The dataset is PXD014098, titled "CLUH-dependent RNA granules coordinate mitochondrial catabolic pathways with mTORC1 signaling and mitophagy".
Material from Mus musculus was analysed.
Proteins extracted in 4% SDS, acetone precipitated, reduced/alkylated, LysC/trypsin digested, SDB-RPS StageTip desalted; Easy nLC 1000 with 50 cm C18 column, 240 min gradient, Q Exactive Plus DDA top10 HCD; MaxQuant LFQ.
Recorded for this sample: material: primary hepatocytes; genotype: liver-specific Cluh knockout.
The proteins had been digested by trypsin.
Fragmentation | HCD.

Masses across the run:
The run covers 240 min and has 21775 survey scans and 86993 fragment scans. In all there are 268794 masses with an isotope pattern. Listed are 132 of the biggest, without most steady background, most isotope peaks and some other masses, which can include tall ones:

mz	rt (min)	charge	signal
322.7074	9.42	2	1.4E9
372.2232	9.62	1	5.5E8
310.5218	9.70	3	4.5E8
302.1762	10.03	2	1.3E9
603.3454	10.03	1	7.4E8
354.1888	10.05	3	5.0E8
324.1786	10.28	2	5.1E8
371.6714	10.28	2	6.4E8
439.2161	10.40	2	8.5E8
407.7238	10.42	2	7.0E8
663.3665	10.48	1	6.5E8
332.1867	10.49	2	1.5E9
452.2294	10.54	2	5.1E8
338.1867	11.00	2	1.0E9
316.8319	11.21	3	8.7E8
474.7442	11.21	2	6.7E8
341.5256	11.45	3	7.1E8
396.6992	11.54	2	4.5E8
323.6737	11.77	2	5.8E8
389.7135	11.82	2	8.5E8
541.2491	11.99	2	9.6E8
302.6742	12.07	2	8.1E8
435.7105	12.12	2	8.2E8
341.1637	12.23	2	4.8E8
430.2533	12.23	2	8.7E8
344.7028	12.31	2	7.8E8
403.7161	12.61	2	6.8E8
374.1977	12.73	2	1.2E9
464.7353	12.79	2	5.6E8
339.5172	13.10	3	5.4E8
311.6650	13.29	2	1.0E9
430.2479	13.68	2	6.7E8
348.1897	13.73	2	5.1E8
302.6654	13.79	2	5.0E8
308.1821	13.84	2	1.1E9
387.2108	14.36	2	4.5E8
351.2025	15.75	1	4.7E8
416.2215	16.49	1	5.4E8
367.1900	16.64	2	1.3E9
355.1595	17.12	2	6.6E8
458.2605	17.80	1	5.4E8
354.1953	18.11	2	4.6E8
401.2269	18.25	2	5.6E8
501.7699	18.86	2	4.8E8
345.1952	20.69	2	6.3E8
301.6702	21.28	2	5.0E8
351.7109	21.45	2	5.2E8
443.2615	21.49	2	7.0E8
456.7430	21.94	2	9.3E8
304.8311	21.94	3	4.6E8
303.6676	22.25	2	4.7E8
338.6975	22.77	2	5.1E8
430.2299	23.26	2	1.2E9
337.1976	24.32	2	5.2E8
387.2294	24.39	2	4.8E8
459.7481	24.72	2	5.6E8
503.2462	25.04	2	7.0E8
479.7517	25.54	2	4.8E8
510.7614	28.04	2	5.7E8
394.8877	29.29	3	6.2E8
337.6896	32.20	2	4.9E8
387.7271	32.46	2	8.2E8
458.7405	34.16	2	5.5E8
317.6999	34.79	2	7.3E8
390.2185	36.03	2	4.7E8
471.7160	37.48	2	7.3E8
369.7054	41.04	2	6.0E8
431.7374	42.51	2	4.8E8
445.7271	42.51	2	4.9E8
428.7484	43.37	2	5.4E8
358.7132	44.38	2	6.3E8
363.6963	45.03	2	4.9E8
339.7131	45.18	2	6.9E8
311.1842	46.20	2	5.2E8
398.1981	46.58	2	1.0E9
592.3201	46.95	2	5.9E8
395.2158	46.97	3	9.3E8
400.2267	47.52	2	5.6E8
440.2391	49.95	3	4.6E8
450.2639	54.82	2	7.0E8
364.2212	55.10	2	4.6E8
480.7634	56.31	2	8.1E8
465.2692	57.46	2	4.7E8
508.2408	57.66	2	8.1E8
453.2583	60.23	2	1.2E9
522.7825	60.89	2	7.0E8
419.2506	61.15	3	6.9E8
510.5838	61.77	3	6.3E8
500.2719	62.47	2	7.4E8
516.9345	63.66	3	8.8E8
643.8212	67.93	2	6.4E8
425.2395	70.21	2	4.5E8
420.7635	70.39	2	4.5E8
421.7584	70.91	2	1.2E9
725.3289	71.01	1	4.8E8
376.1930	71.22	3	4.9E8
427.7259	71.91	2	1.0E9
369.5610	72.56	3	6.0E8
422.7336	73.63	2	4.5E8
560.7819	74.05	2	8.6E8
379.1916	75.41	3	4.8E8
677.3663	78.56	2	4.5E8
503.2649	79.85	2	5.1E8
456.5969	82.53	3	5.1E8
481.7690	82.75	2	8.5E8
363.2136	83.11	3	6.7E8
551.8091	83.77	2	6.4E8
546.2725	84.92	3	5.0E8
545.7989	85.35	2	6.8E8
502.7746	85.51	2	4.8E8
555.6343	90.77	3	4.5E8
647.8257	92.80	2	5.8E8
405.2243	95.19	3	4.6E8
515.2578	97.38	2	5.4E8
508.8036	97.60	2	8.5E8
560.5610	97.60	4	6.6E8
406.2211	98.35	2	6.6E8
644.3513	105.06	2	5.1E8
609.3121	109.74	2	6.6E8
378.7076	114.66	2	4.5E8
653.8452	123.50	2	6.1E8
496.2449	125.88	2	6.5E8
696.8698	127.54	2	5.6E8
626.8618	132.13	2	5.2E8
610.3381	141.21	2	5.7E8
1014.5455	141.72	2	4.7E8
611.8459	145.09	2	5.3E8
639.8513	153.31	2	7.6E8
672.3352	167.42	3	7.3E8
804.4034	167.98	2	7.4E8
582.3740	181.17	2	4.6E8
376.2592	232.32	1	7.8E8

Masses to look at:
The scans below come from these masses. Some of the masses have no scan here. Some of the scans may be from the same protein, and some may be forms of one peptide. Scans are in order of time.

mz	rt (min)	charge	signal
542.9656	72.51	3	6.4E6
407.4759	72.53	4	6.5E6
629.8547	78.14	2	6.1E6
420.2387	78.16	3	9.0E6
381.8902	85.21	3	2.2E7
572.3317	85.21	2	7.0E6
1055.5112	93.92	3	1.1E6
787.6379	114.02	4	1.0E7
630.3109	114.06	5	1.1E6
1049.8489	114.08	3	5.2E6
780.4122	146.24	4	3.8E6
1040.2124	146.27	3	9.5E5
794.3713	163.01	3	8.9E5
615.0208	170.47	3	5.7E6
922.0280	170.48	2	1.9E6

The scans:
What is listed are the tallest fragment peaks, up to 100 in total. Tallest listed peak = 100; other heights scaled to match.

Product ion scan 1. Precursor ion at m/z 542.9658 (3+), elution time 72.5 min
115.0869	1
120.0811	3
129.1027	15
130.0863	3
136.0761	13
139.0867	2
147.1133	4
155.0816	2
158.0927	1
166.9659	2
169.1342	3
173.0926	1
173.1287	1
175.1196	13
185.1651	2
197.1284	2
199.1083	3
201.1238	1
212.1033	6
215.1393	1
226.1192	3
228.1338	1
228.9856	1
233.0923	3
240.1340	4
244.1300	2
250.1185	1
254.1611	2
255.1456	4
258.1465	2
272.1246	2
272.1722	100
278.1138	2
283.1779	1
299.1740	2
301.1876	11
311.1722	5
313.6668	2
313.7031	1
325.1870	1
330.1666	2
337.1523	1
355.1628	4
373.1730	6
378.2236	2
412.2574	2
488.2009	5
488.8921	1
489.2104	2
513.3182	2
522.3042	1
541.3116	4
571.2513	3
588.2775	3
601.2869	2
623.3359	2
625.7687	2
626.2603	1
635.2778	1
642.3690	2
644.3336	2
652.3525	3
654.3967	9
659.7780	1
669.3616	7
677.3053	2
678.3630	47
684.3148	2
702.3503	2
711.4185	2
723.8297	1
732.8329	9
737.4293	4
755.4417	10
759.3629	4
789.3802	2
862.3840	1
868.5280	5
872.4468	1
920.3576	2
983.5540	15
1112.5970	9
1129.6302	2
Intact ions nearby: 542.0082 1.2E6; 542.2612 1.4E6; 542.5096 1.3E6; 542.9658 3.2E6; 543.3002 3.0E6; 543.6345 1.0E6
Matched peaks: y1+ +R (175.1196), y2+ +P (272.1722), y4++ +KD (258.1465), y5+ +E (644.3336), y6+ +D (759.3629), y7+ +L (872.4468), b5+ (541.3116), b6+ +L (654.3967), b7+ +T (755.4417), b7++ (378.2236), b8+ +L (868.5280), b9+ +D (983.5540), b10+ +E (1112.5970), b12++ +KD (678.3630), y1-NH3+ (158.0927), y2-H2O+ (254.1611), y2-NH3+ (255.1456), y5-H2O++ (313.6668), b7-H2O+ (737.4293), b12-H2O++ (669.3616), a2+ (115.0869), a5+ (513.3182), LT-H2O internal (197.1284), LT internal (215.1393), KD internal (244.1300), TLD internal (330.1666), DEK-H2O internal (355.1628), DEK internal (373.1730), DEKD internal (488.2009)
Proposed peptide: AARELLTLDEKDPR - 0.99

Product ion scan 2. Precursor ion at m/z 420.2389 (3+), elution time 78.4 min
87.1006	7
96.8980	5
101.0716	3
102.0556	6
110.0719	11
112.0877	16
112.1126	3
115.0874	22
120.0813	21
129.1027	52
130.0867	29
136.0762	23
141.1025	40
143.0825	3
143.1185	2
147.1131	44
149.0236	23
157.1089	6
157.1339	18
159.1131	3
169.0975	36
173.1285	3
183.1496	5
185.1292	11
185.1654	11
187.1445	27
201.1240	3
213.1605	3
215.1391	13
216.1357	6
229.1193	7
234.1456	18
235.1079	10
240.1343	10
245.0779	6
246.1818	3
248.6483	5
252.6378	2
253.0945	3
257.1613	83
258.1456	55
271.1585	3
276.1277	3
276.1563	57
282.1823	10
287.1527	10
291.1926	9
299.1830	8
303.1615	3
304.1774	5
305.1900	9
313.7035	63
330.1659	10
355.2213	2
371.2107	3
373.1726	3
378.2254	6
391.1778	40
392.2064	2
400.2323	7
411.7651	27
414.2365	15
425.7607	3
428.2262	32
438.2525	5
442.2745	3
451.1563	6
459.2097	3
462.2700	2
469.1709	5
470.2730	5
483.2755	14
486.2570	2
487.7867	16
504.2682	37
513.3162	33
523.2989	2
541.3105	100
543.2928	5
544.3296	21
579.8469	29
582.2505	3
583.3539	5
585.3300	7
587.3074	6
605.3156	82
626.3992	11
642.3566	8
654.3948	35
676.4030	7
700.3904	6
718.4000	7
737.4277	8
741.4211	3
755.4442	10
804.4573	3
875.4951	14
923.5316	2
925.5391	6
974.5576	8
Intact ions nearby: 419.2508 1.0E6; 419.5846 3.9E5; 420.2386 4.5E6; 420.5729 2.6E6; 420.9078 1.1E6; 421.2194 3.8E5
Against scan 1, this peptide measures about 368.18 Da lighter. Recurring here: that scan's b5+, b6+, b7+ and b7++. Moved by the same mass: that scan's y5+ to 276.1563 (y2+ here), y7+ to 504.2682 (y4+ here).
Matched peaks: y1+ +K (147.1131), y2+ +E (276.1563), y4+ +LD (504.2682), y4++ (252.6378), y5+ +T (605.3156), y5++ (303.1615), y6+ +L (718.4000), b2+ +AA (143.0825), b3+ +R (299.1830), b4+ +E (428.2262), b5+ +L (541.3105), b5++ (271.1585), b6+ +L (654.3948), b7+ +T (755.4442), b7++ (378.2254), y1-H2O+ (129.1027), y1-NH3+ (130.0867), y2-H2O+ (258.1456), y3-H2O+ (373.1726), y4-H2O+ (486.2570), y5-H2O+ (587.3074), y6-H2O+ (700.3904), y10-H2O++ (585.3300), b5-H2O+ (523.2989), b7-H2O+ (737.4277), b8-H2O++ (425.7607), b9-H2O++ (483.2755), a2+ (115.0874), a4+ (400.2323), a5+ (513.3162), a6+ (626.3992), prec-H2O+++ (414.2365), LT-CO internal (187.1445), LD-CO internal (201.1240), LT internal (215.1391), LD internal (229.1193), DE internal (245.0779), TLD internal (330.1659), TLDE internal (459.2097), AREL internal (470.2730), imm. E (102.0556), imm. R-NH3 (112.0877)
Proposed peptide: AARELLTLDEK - 0.99

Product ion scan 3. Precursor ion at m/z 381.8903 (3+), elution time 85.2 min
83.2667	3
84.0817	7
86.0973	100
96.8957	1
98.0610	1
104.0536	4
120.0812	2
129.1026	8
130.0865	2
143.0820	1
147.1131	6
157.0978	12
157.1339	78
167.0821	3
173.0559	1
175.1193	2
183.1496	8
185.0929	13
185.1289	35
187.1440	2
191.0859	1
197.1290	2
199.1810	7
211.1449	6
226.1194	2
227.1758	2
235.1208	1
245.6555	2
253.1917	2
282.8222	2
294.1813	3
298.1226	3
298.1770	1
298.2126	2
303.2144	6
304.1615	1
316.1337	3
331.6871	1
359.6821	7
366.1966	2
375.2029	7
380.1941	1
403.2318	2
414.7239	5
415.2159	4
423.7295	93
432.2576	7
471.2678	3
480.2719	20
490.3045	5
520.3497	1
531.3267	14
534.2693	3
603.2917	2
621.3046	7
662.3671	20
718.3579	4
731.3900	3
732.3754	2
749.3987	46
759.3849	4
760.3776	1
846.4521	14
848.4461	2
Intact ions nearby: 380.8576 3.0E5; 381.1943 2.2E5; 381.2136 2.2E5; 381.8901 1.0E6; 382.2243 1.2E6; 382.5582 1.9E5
Matched peaks: y1+ +K (147.1131), y2+ +R (303.2144), y3+ +E (432.2576), y4+ +V (531.3267), y5+ +M (662.3671), y5++ (331.6871), y6+ +S (749.3987), y6++ (375.2029), y7+ +P (846.4521), y7++ (423.7295), y7+++ (282.8222), y8++ +L (480.2719), b2+ +AL (185.1289), b3+ +L (298.2126), y1-H2O+ (129.1026), y1-NH3+ (130.0865), y6-H2O+ (731.3900), y6-NH3+ (732.3754), y6-H2O++ (366.1966), y7-H2O++ (414.7239), y7-NH3++ (415.2159), y8-H2O++ (471.2678), a2+ (157.1339), PS-CO internal (157.0978), PS-H2O internal (167.0821), LP-CO internal (183.1496), PS internal (185.0929), LL-CO internal (199.1810), LP internal (211.1449), LL internal (227.1758), PSM-H2O internal (298.1226), LPS internal (298.1770), PSM internal (316.1337), imm. K-NH3 (84.0817), imm. L/I (86.0973), imm. M (104.0536)
Proposed peptide: ALLPSMVERK - 0.99

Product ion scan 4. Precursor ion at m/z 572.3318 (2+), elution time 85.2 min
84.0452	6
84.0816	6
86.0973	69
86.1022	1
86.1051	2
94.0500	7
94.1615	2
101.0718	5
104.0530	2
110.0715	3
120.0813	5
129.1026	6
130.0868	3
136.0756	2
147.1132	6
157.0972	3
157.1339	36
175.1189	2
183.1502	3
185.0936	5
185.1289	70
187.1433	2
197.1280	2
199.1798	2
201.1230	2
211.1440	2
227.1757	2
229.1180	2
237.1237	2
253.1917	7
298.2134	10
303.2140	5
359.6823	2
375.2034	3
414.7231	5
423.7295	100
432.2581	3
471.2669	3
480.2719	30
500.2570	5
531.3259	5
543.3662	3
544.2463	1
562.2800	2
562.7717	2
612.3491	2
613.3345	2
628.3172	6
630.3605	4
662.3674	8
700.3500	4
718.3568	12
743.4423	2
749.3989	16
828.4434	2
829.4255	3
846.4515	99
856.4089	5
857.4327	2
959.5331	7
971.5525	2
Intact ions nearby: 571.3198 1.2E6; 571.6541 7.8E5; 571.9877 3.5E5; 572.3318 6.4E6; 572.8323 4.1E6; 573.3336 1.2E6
The same neutral mass as scan 3, at another charge and at about the same time. The peaks in common include scan 3's y3+, y4+, y5+, y6+, y6++, y7+, y7++ and y8++.
Matched peaks: y1+ +K (147.1132), y2+ +R (303.2140), y3+ +E (432.2581), y4+ +V (531.3259), y5+ +M (662.3674), y6+ +S (749.3989), y6++ (375.2034), y7+ +P (846.4515), y7++ (423.7295), y8+ +L (959.5331), y8++ (480.2719), b2+ +AL (185.1289), b3+ +L (298.2134), b6+ +PSM (613.3345), y1-H2O+ (129.1026), y1-NH3+ (130.0868), y7-H2O+ (828.4434), y7-NH3+ (829.4255), y7-H2O++ (414.7231), y8-H2O++ (471.2669), a2+ (157.1339), PS-CO internal (157.0972), LP-CO internal (183.1502), PS internal (185.0936), LL-CO internal (199.1798), VE-CO internal (201.1230), LP internal (211.1440), LL internal (227.1757), VE internal (229.1180), PSMVE internal (544.2463), PSMVER internal (700.3500), imm. E-H2O (84.0452), imm. K-NH3 (84.0816), imm. L/I (86.0973), imm. M (104.0530)
Proposed peptide: ALLPSMVERK - 0.99

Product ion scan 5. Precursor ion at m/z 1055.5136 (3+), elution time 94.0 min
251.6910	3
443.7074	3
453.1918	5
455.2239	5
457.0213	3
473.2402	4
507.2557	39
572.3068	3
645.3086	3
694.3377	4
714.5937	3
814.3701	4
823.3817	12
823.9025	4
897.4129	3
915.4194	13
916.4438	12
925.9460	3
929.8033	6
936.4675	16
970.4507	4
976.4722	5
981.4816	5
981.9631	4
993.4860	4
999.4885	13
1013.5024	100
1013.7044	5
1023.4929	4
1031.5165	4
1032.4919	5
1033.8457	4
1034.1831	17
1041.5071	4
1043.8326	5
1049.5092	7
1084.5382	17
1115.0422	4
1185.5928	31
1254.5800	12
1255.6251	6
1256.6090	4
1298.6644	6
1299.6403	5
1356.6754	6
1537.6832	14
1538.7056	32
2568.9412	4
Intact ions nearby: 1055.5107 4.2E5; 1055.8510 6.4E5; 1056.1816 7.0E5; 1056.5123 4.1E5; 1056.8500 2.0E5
Matched peaks: y8+ (916.4438), y9+ +P (1013.5024), y9++ (507.2557), y10+ +A (1084.5382), y11+ +T (1185.5928), y12+ +I (1298.6644), y24++ (1299.6403), b4+ (453.1918), b6+ +LQ (694.3377), b7+ +E (823.3817), b8+ +I (936.4675), b9+ +S (1023.4929), prec-CH4SO+++ (1033.8457), prec-NH3+++ (1049.5092), prec-CH4SO+++ M+1 (1034.1831)
Proposed peptide: PAHM[+15.9949]LQEISSSYTTTTTITAPPSGNEREK at M+1 - 0.80; alternatively PAH[+15.9949]MLQEISSSYTTTTTITAPPSGNEREK at M+1 - 0.05; alternatively P[+15.9949]AHMLQEISSSYTTTTTITAPPSGNEREK at M+1 - 0.05
The site of the modification is ambiguous.

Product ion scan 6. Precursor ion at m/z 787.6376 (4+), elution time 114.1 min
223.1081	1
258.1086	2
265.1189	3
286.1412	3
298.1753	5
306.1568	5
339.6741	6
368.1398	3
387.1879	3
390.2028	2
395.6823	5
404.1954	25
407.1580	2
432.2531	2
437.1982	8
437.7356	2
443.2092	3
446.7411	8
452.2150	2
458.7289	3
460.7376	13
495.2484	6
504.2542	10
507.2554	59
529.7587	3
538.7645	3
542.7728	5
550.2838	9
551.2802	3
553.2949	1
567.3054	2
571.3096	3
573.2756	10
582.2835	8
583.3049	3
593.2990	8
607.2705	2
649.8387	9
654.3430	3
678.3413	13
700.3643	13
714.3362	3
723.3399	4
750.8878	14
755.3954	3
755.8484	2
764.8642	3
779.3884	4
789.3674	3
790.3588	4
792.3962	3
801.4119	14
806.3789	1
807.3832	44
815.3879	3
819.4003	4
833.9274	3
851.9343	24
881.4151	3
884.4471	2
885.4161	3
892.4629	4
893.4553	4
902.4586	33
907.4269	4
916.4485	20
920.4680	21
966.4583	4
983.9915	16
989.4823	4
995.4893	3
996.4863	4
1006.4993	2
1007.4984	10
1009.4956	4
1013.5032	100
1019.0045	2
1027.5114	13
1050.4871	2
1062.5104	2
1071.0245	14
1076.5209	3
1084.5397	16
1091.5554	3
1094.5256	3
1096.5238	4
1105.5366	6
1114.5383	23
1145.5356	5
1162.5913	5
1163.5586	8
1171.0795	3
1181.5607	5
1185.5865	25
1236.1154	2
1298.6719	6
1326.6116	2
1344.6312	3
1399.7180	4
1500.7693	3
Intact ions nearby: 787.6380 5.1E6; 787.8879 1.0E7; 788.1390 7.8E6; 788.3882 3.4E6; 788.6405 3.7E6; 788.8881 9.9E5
Matched peaks: y3+ +REK (432.2531), y7+ (819.4003), y8+ +P (916.4485), y8++ (458.7289), y9+ +P (1013.5032), y9++ (507.2554), y10+ +A (1084.5397), y10++ (542.7728), y11+ +T (1185.5865), y11++ (593.2990), y12+ +I (1298.6719), y12++ (649.8387), y13+ +T (1399.7180), y13++ (700.3643), y14+ +T (1500.7693), y14++ (750.8878), y15++ +T (801.4119), y16++ +T (851.9343), y17++ +T (902.4586), y18++ +Y (983.9915), y19++ +S (1027.5114), y20++ +S (1071.0245), y21++ +S (1114.5383), y22++ +I (1171.0795), b3+ +PAH (306.1568), b4+ +M (437.1982), b5+ +L (550.2838), b6+ +Q (678.3413), b6++ (339.6741), b7+ +E (807.3832), b7++ (404.1954), b8+ +I (920.4680), b8++ (460.7376), b9+ +S (1007.4984), b9++ (504.2542), b10+ +S (1094.5256), b11+ +S (1181.5607), b12+ +Y (1344.6312), b13++ +T (723.3399), y9-H2O+ (995.4893), y17-H2O++ (893.4553), y20-NH3++ (1062.5104), y21-H2O++ (1105.5366), b7-H2O+ (789.3674), b7-NH3+ (790.3588), b7-NH3++ (395.6823), b9-H2O+ (989.4823), b9-H2O++ (495.2484), b10-H2O+ (1076.5209), b10-H2O++ (538.7645), b11-H2O+ (1163.5586), b11-H2O++ (582.2835), b12-H2O+ (1326.6116), b14-H2O++ (764.8642), b15-H2O++ (815.3879), a7+ (779.3884), QE internal (258.1086), YT internal (265.1189), y9-H2O+ M+1 (996.4863)
Proposed peptide: PAHMLQEISSSYTTTTTITAPPSGNEREK - 0.99

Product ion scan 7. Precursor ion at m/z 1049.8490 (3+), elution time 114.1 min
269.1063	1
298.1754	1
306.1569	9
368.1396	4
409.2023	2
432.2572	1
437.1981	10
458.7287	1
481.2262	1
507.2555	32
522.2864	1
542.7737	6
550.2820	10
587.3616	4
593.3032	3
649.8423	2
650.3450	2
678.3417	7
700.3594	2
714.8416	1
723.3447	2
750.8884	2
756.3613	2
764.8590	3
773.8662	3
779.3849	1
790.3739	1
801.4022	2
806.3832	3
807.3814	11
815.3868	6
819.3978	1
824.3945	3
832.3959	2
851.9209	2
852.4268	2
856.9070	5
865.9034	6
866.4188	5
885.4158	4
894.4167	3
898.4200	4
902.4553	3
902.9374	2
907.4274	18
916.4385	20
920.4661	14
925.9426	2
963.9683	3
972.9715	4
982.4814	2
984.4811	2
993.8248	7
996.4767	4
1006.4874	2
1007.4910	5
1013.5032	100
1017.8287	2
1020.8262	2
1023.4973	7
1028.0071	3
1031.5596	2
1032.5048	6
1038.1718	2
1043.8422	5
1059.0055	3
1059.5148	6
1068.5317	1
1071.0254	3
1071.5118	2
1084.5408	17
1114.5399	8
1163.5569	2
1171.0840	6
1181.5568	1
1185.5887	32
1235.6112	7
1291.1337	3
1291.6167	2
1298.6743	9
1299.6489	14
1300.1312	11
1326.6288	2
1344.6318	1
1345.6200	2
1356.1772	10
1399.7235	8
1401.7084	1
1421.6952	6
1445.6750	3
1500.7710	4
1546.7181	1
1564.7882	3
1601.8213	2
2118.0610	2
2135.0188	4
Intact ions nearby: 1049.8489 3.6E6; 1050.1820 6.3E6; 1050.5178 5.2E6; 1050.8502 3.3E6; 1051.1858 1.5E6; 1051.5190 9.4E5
The same neutral mass as scan 6, in a different charge state and at about the same time. The peaks in common include that scan's y13+, y13++, y14+, y14++, y17++, y20++, y21++ and y22++.
Matched peaks: y3+ +REK (432.2572), y7+ (819.3978), y8++ +P (458.7287), y9+ +P (1013.5032), y9++ (507.2555), y10+ +A (1084.5408), y10++ (542.7737), y11+ +T (1185.5887), y11++ (593.3032), y12+ +I (1298.6743), y12++ (649.8423), y13+ +T (1399.7235), y13++ (700.3594), y14+ +T (1500.7710), y14++ (750.8884), y15+ +T (1601.8213), y17++ +TT (902.4553), y20++ +SSY (1071.0254), y21++ +S (1114.5399), y22++ +I (1171.0840), y23++ +E (1235.6112), y25++ +LQ (1356.1772), y26++ +M (1421.6952), y27+++ +H (993.8248), b3+ +PAH (306.1569), b4+ +M (437.1981), b5+ +L (550.2820), b6+ +Q (678.3417), b7+ +E (807.3814), b8+ +I (920.4661), b9+ +S (1007.4910), b11+ +SS (1181.5568), b12+ +Y (1344.6318), b13+ +T (1445.6750), b13++ (723.3447), b14+ +T (1546.7181), b14++ (773.8662), b15++ +T (824.3945), b19++ (1032.5048), y9-NH3+ (996.4767), b11-H2O+ (1163.5569), b12-H2O+ (1326.6288), b14-H2O++ (764.8590), b15-H2O++ (815.3868), b16-H2O++ (865.9034), b18-H2O++ (972.9715), b19-H2O++ (1023.4973), b20-NH3++ (1059.5148), a4+ (409.2023), a5+ (522.2864), a6+ (650.3450), a7+ (779.3849), prec-H2O+++ (1043.8422), HM internal (269.1063)
Proposed peptide: PAHMLQEISSSYTTTTTITAPPSGNEREK - 0.99

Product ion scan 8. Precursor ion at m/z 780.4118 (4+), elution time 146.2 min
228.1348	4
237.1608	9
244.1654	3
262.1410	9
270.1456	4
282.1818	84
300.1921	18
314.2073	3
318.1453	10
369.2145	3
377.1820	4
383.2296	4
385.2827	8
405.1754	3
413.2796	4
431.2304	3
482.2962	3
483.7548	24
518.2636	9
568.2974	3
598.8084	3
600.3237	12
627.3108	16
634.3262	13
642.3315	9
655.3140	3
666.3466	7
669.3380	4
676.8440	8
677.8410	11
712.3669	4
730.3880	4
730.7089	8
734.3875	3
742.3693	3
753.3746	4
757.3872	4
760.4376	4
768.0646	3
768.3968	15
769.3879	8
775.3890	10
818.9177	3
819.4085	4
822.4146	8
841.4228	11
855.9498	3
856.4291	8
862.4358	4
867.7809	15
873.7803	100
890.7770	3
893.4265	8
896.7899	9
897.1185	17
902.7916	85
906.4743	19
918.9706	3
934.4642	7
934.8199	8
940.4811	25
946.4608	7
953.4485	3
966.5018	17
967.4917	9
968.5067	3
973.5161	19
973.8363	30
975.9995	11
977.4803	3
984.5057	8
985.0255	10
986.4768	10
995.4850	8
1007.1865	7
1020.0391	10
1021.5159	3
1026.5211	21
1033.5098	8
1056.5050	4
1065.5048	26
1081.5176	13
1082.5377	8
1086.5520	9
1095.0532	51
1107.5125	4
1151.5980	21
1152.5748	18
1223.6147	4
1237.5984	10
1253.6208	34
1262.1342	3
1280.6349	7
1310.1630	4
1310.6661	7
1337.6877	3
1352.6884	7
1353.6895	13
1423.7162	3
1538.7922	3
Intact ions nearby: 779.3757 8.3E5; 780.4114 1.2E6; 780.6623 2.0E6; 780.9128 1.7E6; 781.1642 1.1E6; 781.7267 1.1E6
Matched peaks: y2+ +DK (262.1410), y6+ (666.3466), y9+ +GSR (966.5018), y9++ (483.7548), y10+ +D (1081.5176), y11+ +A (1152.5748), y12+ +T (1253.6208), y12++ (627.3108), y13+ +V (1352.6884), y13++ (676.8440), y14+ +A (1423.7162), y14++ (712.3669), y15++ +N (769.3879), y16++ +V (818.9177), y17++ +S (862.4358), y18++ +L (918.9706), y19++ +N (975.9995), y20++ +T (1026.5211), y21++ +H (1095.0532), y22++ +I (1151.5980), y22+++ (768.0646), y23+++ +Y (822.4146), y24+++ +G (841.4228), y25++ +P (1310.1630), y25+++ (873.7803), y26++ +S (1353.6895), y26+++ (902.7916), y27+++ +I (940.4811), y28+++ +V (973.5161), y29+++ +T (1007.1865), b3+ +VTV (300.1921), b4+ +I (413.2796), y19-NH3++ (967.4917), y21-NH3++ (1086.5520), b3-H2O+ (282.1818), b5-H2O+ (482.2962), a4+ (385.2827), NL internal (228.1348), TVI internal (314.2073), PGY internal (318.1453), SPGY internal (405.1754), PGYI internal (431.2304), PGYIHT internal (669.3380), y25++ M+1 (1310.6661)
Proposed peptide: VTVISPGYIHTNLSVNAVTADGSRYGALDK - 0.99

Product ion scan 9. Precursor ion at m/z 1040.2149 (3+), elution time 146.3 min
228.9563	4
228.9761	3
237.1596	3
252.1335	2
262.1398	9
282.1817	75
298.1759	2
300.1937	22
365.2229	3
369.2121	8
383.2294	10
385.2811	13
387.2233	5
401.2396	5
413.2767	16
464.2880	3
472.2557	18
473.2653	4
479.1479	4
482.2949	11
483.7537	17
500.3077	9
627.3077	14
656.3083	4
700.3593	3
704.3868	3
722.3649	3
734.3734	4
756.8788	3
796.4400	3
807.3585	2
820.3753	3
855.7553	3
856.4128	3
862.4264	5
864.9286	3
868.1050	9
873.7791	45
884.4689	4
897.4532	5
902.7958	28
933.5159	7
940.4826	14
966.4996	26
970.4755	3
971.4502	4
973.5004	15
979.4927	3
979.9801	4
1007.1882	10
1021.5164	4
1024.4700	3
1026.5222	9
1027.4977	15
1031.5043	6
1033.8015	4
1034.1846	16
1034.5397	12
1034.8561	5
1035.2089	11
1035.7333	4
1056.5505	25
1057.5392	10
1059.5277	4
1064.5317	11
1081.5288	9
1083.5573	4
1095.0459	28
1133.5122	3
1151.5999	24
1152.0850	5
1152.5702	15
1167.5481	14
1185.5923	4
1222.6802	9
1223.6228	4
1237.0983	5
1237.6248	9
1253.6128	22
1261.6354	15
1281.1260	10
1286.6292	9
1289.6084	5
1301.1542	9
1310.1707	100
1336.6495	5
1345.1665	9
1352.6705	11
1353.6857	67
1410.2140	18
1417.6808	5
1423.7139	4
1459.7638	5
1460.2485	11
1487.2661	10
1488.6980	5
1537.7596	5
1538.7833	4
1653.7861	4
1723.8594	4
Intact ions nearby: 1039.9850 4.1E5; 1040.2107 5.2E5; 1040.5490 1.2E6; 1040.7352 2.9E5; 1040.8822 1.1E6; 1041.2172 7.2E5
Same neutral mass as scan 8, in a different charge state and at about the same time. The peaks in common include that scan's y20++, y21++, y22++, y25++, y26++, y27+++, y28+++ and y29+++.
Matched peaks: y2+ +DK (262.1398), y9+ (966.4996), y9++ (483.7537), y10+ +D (1081.5288), y11+ +A (1152.5702), y12+ +T (1253.6128), y12++ (627.3077), y13+ +V (1352.6705), y14+ +A (1423.7139), y15+ +N (1537.7596), y17+ +SV (1723.8594), y17++ (862.4264), y20++ +TNL (1026.5222), y21++ +H (1095.0459), y22++ +I (1151.5999), y24++ +GY (1261.6354), y25++ +P (1310.1707), y26++ +S (1353.6857), y27++ +I (1410.2140), y27+++ (940.4826), y28++ +V (1459.7638), y28+++ (973.5004), y29+++ +T (1007.1882), b3+ +VTV (300.1937), b4+ +I (413.2767), b5+ +S (500.3077), b18++ (933.5159), y25-H2O++ (1301.1542), y26-NH3++ (1345.1665), b3-H2O+ (282.1817), b5-H2O+ (482.2949), a4+ (385.2811), prec-NH3+++ (1034.5397), ISP internal (298.1759), TVIS internal (401.2396)
Proposed peptide: VTVISPGYIHTNLSVNAVTADGSRYGALDK - 0.99

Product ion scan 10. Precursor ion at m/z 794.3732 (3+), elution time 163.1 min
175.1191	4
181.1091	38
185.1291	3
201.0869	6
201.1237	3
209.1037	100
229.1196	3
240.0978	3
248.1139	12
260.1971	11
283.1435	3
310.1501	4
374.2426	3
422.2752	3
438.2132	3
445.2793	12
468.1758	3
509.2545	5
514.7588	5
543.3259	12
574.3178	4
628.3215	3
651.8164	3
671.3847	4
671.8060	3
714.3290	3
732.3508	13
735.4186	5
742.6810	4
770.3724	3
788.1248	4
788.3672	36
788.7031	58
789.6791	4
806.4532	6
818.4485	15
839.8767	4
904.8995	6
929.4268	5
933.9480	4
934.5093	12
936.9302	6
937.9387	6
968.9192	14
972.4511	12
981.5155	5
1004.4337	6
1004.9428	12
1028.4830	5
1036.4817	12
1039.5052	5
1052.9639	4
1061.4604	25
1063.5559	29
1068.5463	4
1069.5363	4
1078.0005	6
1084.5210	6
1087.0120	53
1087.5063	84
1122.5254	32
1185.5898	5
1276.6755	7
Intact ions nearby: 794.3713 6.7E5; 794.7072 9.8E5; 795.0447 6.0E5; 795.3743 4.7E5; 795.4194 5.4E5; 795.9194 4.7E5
Matched peaks: y2+ +IK (260.1971), y3+ +N (374.2426), y4+ +A (445.2793), y5+ +E (574.3178), y12++ (732.3508), y15++ +FFD (936.9302), y16++ +A (972.4511), y17++ +Q (1036.4817), y18++ +T (1087.0120), y19++ +A (1122.5254), b2+ +HA (209.1037), b3+ +T (310.1501), b4+ +Q (438.2132), b5+ +A (509.2545), b14++ (839.8767), b16++ +EE (968.9192), b17++ +A (1004.4337), b18++ +N (1061.4604), y18-H2O++ (1078.0005), b18-NH3++ (1052.9639), a2+ (181.1091), prec-H2O+++ (788.3672), prec-NH3+++ (788.7031), b17++ M+1 (1004.9428), y18++ M+1 (1087.5063)
Proposed peptide: HATQAFFDC[+57.0215]LRAEMEEANIK - 0.99
Apparently also in the isolation window: EAGVRLMIDAEQSYFQPAISR (3+, m/z 794.40): y1+ (175.1191), b2+ (201.0869), y5+ (543.3259), y6+ (671.3847), y7+ (818.4485), y8+ (981.5155), y9+ (1068.5463), b11+ (1185.5898)

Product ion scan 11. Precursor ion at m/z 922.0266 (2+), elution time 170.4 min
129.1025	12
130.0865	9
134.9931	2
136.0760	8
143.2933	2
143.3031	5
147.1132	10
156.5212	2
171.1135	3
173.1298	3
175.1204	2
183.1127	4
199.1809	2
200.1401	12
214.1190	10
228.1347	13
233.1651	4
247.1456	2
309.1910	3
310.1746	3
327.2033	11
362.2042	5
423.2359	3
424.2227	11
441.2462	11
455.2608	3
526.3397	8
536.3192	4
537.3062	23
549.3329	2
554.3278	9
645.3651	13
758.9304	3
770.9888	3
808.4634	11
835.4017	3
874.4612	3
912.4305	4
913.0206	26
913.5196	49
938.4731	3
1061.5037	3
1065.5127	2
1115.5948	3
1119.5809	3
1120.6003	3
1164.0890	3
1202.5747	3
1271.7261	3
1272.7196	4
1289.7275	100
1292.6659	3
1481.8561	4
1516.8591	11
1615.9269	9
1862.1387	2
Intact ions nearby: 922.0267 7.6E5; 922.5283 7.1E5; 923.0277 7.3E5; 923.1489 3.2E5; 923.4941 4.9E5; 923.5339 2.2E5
Matched peaks: y1+ +K (147.1132), y3+ +SQ (362.2042), y11+ (1289.7275), y11++ (645.3651), y13+ +NI (1516.8591), y13++ (758.9304), y14+ +V (1615.9269), y14++ (808.4634), b2+ +QV (228.1347), b3+ +V (327.2033), b4+ +N (441.2462), b5+ +I (554.3278), b13+ (1481.8561), y1-H2O+ (129.1025), y1-NH3+ (130.0865), b3-H2O+ (309.1910), b3-NH3+ (310.1746), b4-H2O+ (423.2359), b4-NH3+ (424.2227), b5-H2O+ (536.3192), b5-NH3+ (537.3062), a2+ (200.1401), a5+ (526.3397), prec-H2O++ (913.0206), prec-NH3++ (913.5196), VN internal (214.1190)
Proposed peptide: QVVNIPSFIVRLDSQK - 0.90

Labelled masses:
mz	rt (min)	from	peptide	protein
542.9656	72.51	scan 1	AARELLTLDEKDPR	Rps9
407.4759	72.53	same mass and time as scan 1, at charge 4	AARELLTLDEKDPR	Rps9
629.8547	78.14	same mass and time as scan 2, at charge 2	AARELLTLDEK	Rps9
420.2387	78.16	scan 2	AARELLTLDEK	Rps9
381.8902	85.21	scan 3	ALLPSMVERK	Dhrs7b
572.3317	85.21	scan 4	ALLPSMVERK	Dhrs7b
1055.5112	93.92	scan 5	PAHM[+15.9949]LQEISSSYTTTTTITAPPSGNEREK at M+1 (site uncertain)	Scd1
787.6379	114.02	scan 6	PAHMLQEISSSYTTTTTITAPPSGNEREK	Scd1
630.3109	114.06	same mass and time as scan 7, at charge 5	PAHMLQEISSSYTTTTTITAPPSGNEREK	Scd1
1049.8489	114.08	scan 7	PAHMLQEISSSYTTTTTITAPPSGNEREK	Scd1
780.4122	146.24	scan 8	VTVISPGYIHTNLSVNAVTADGSRYGALDK	Dhrs7b
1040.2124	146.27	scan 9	VTVISPGYIHTNLSVNAVTADGSRYGALDK	Dhrs7b
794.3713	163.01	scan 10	HATQAFFDC[+57.0215]LRAEMEEANIK	Dhrs7b
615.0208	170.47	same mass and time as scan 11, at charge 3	QVVNIPSFIVRLDSQK	Rps9
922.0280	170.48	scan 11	QVVNIPSFIVRLDSQK	Rps9

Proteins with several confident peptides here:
- Scans 1, 2 and 11: 3 peptides of Small ribosomal subunit protein uS4 (Rps9, Q6ZWN5). These scans cover residues 56-69 and 140-155 of its 194 residues.
- Scans 3, 4, 8, 9 and 10: 3 peptides of Dehydrogenase/reductase SDR family member 7B (Dhrs7b, Q99J47). These scans cover residues 174-183 and 210-259 of its 323 residues.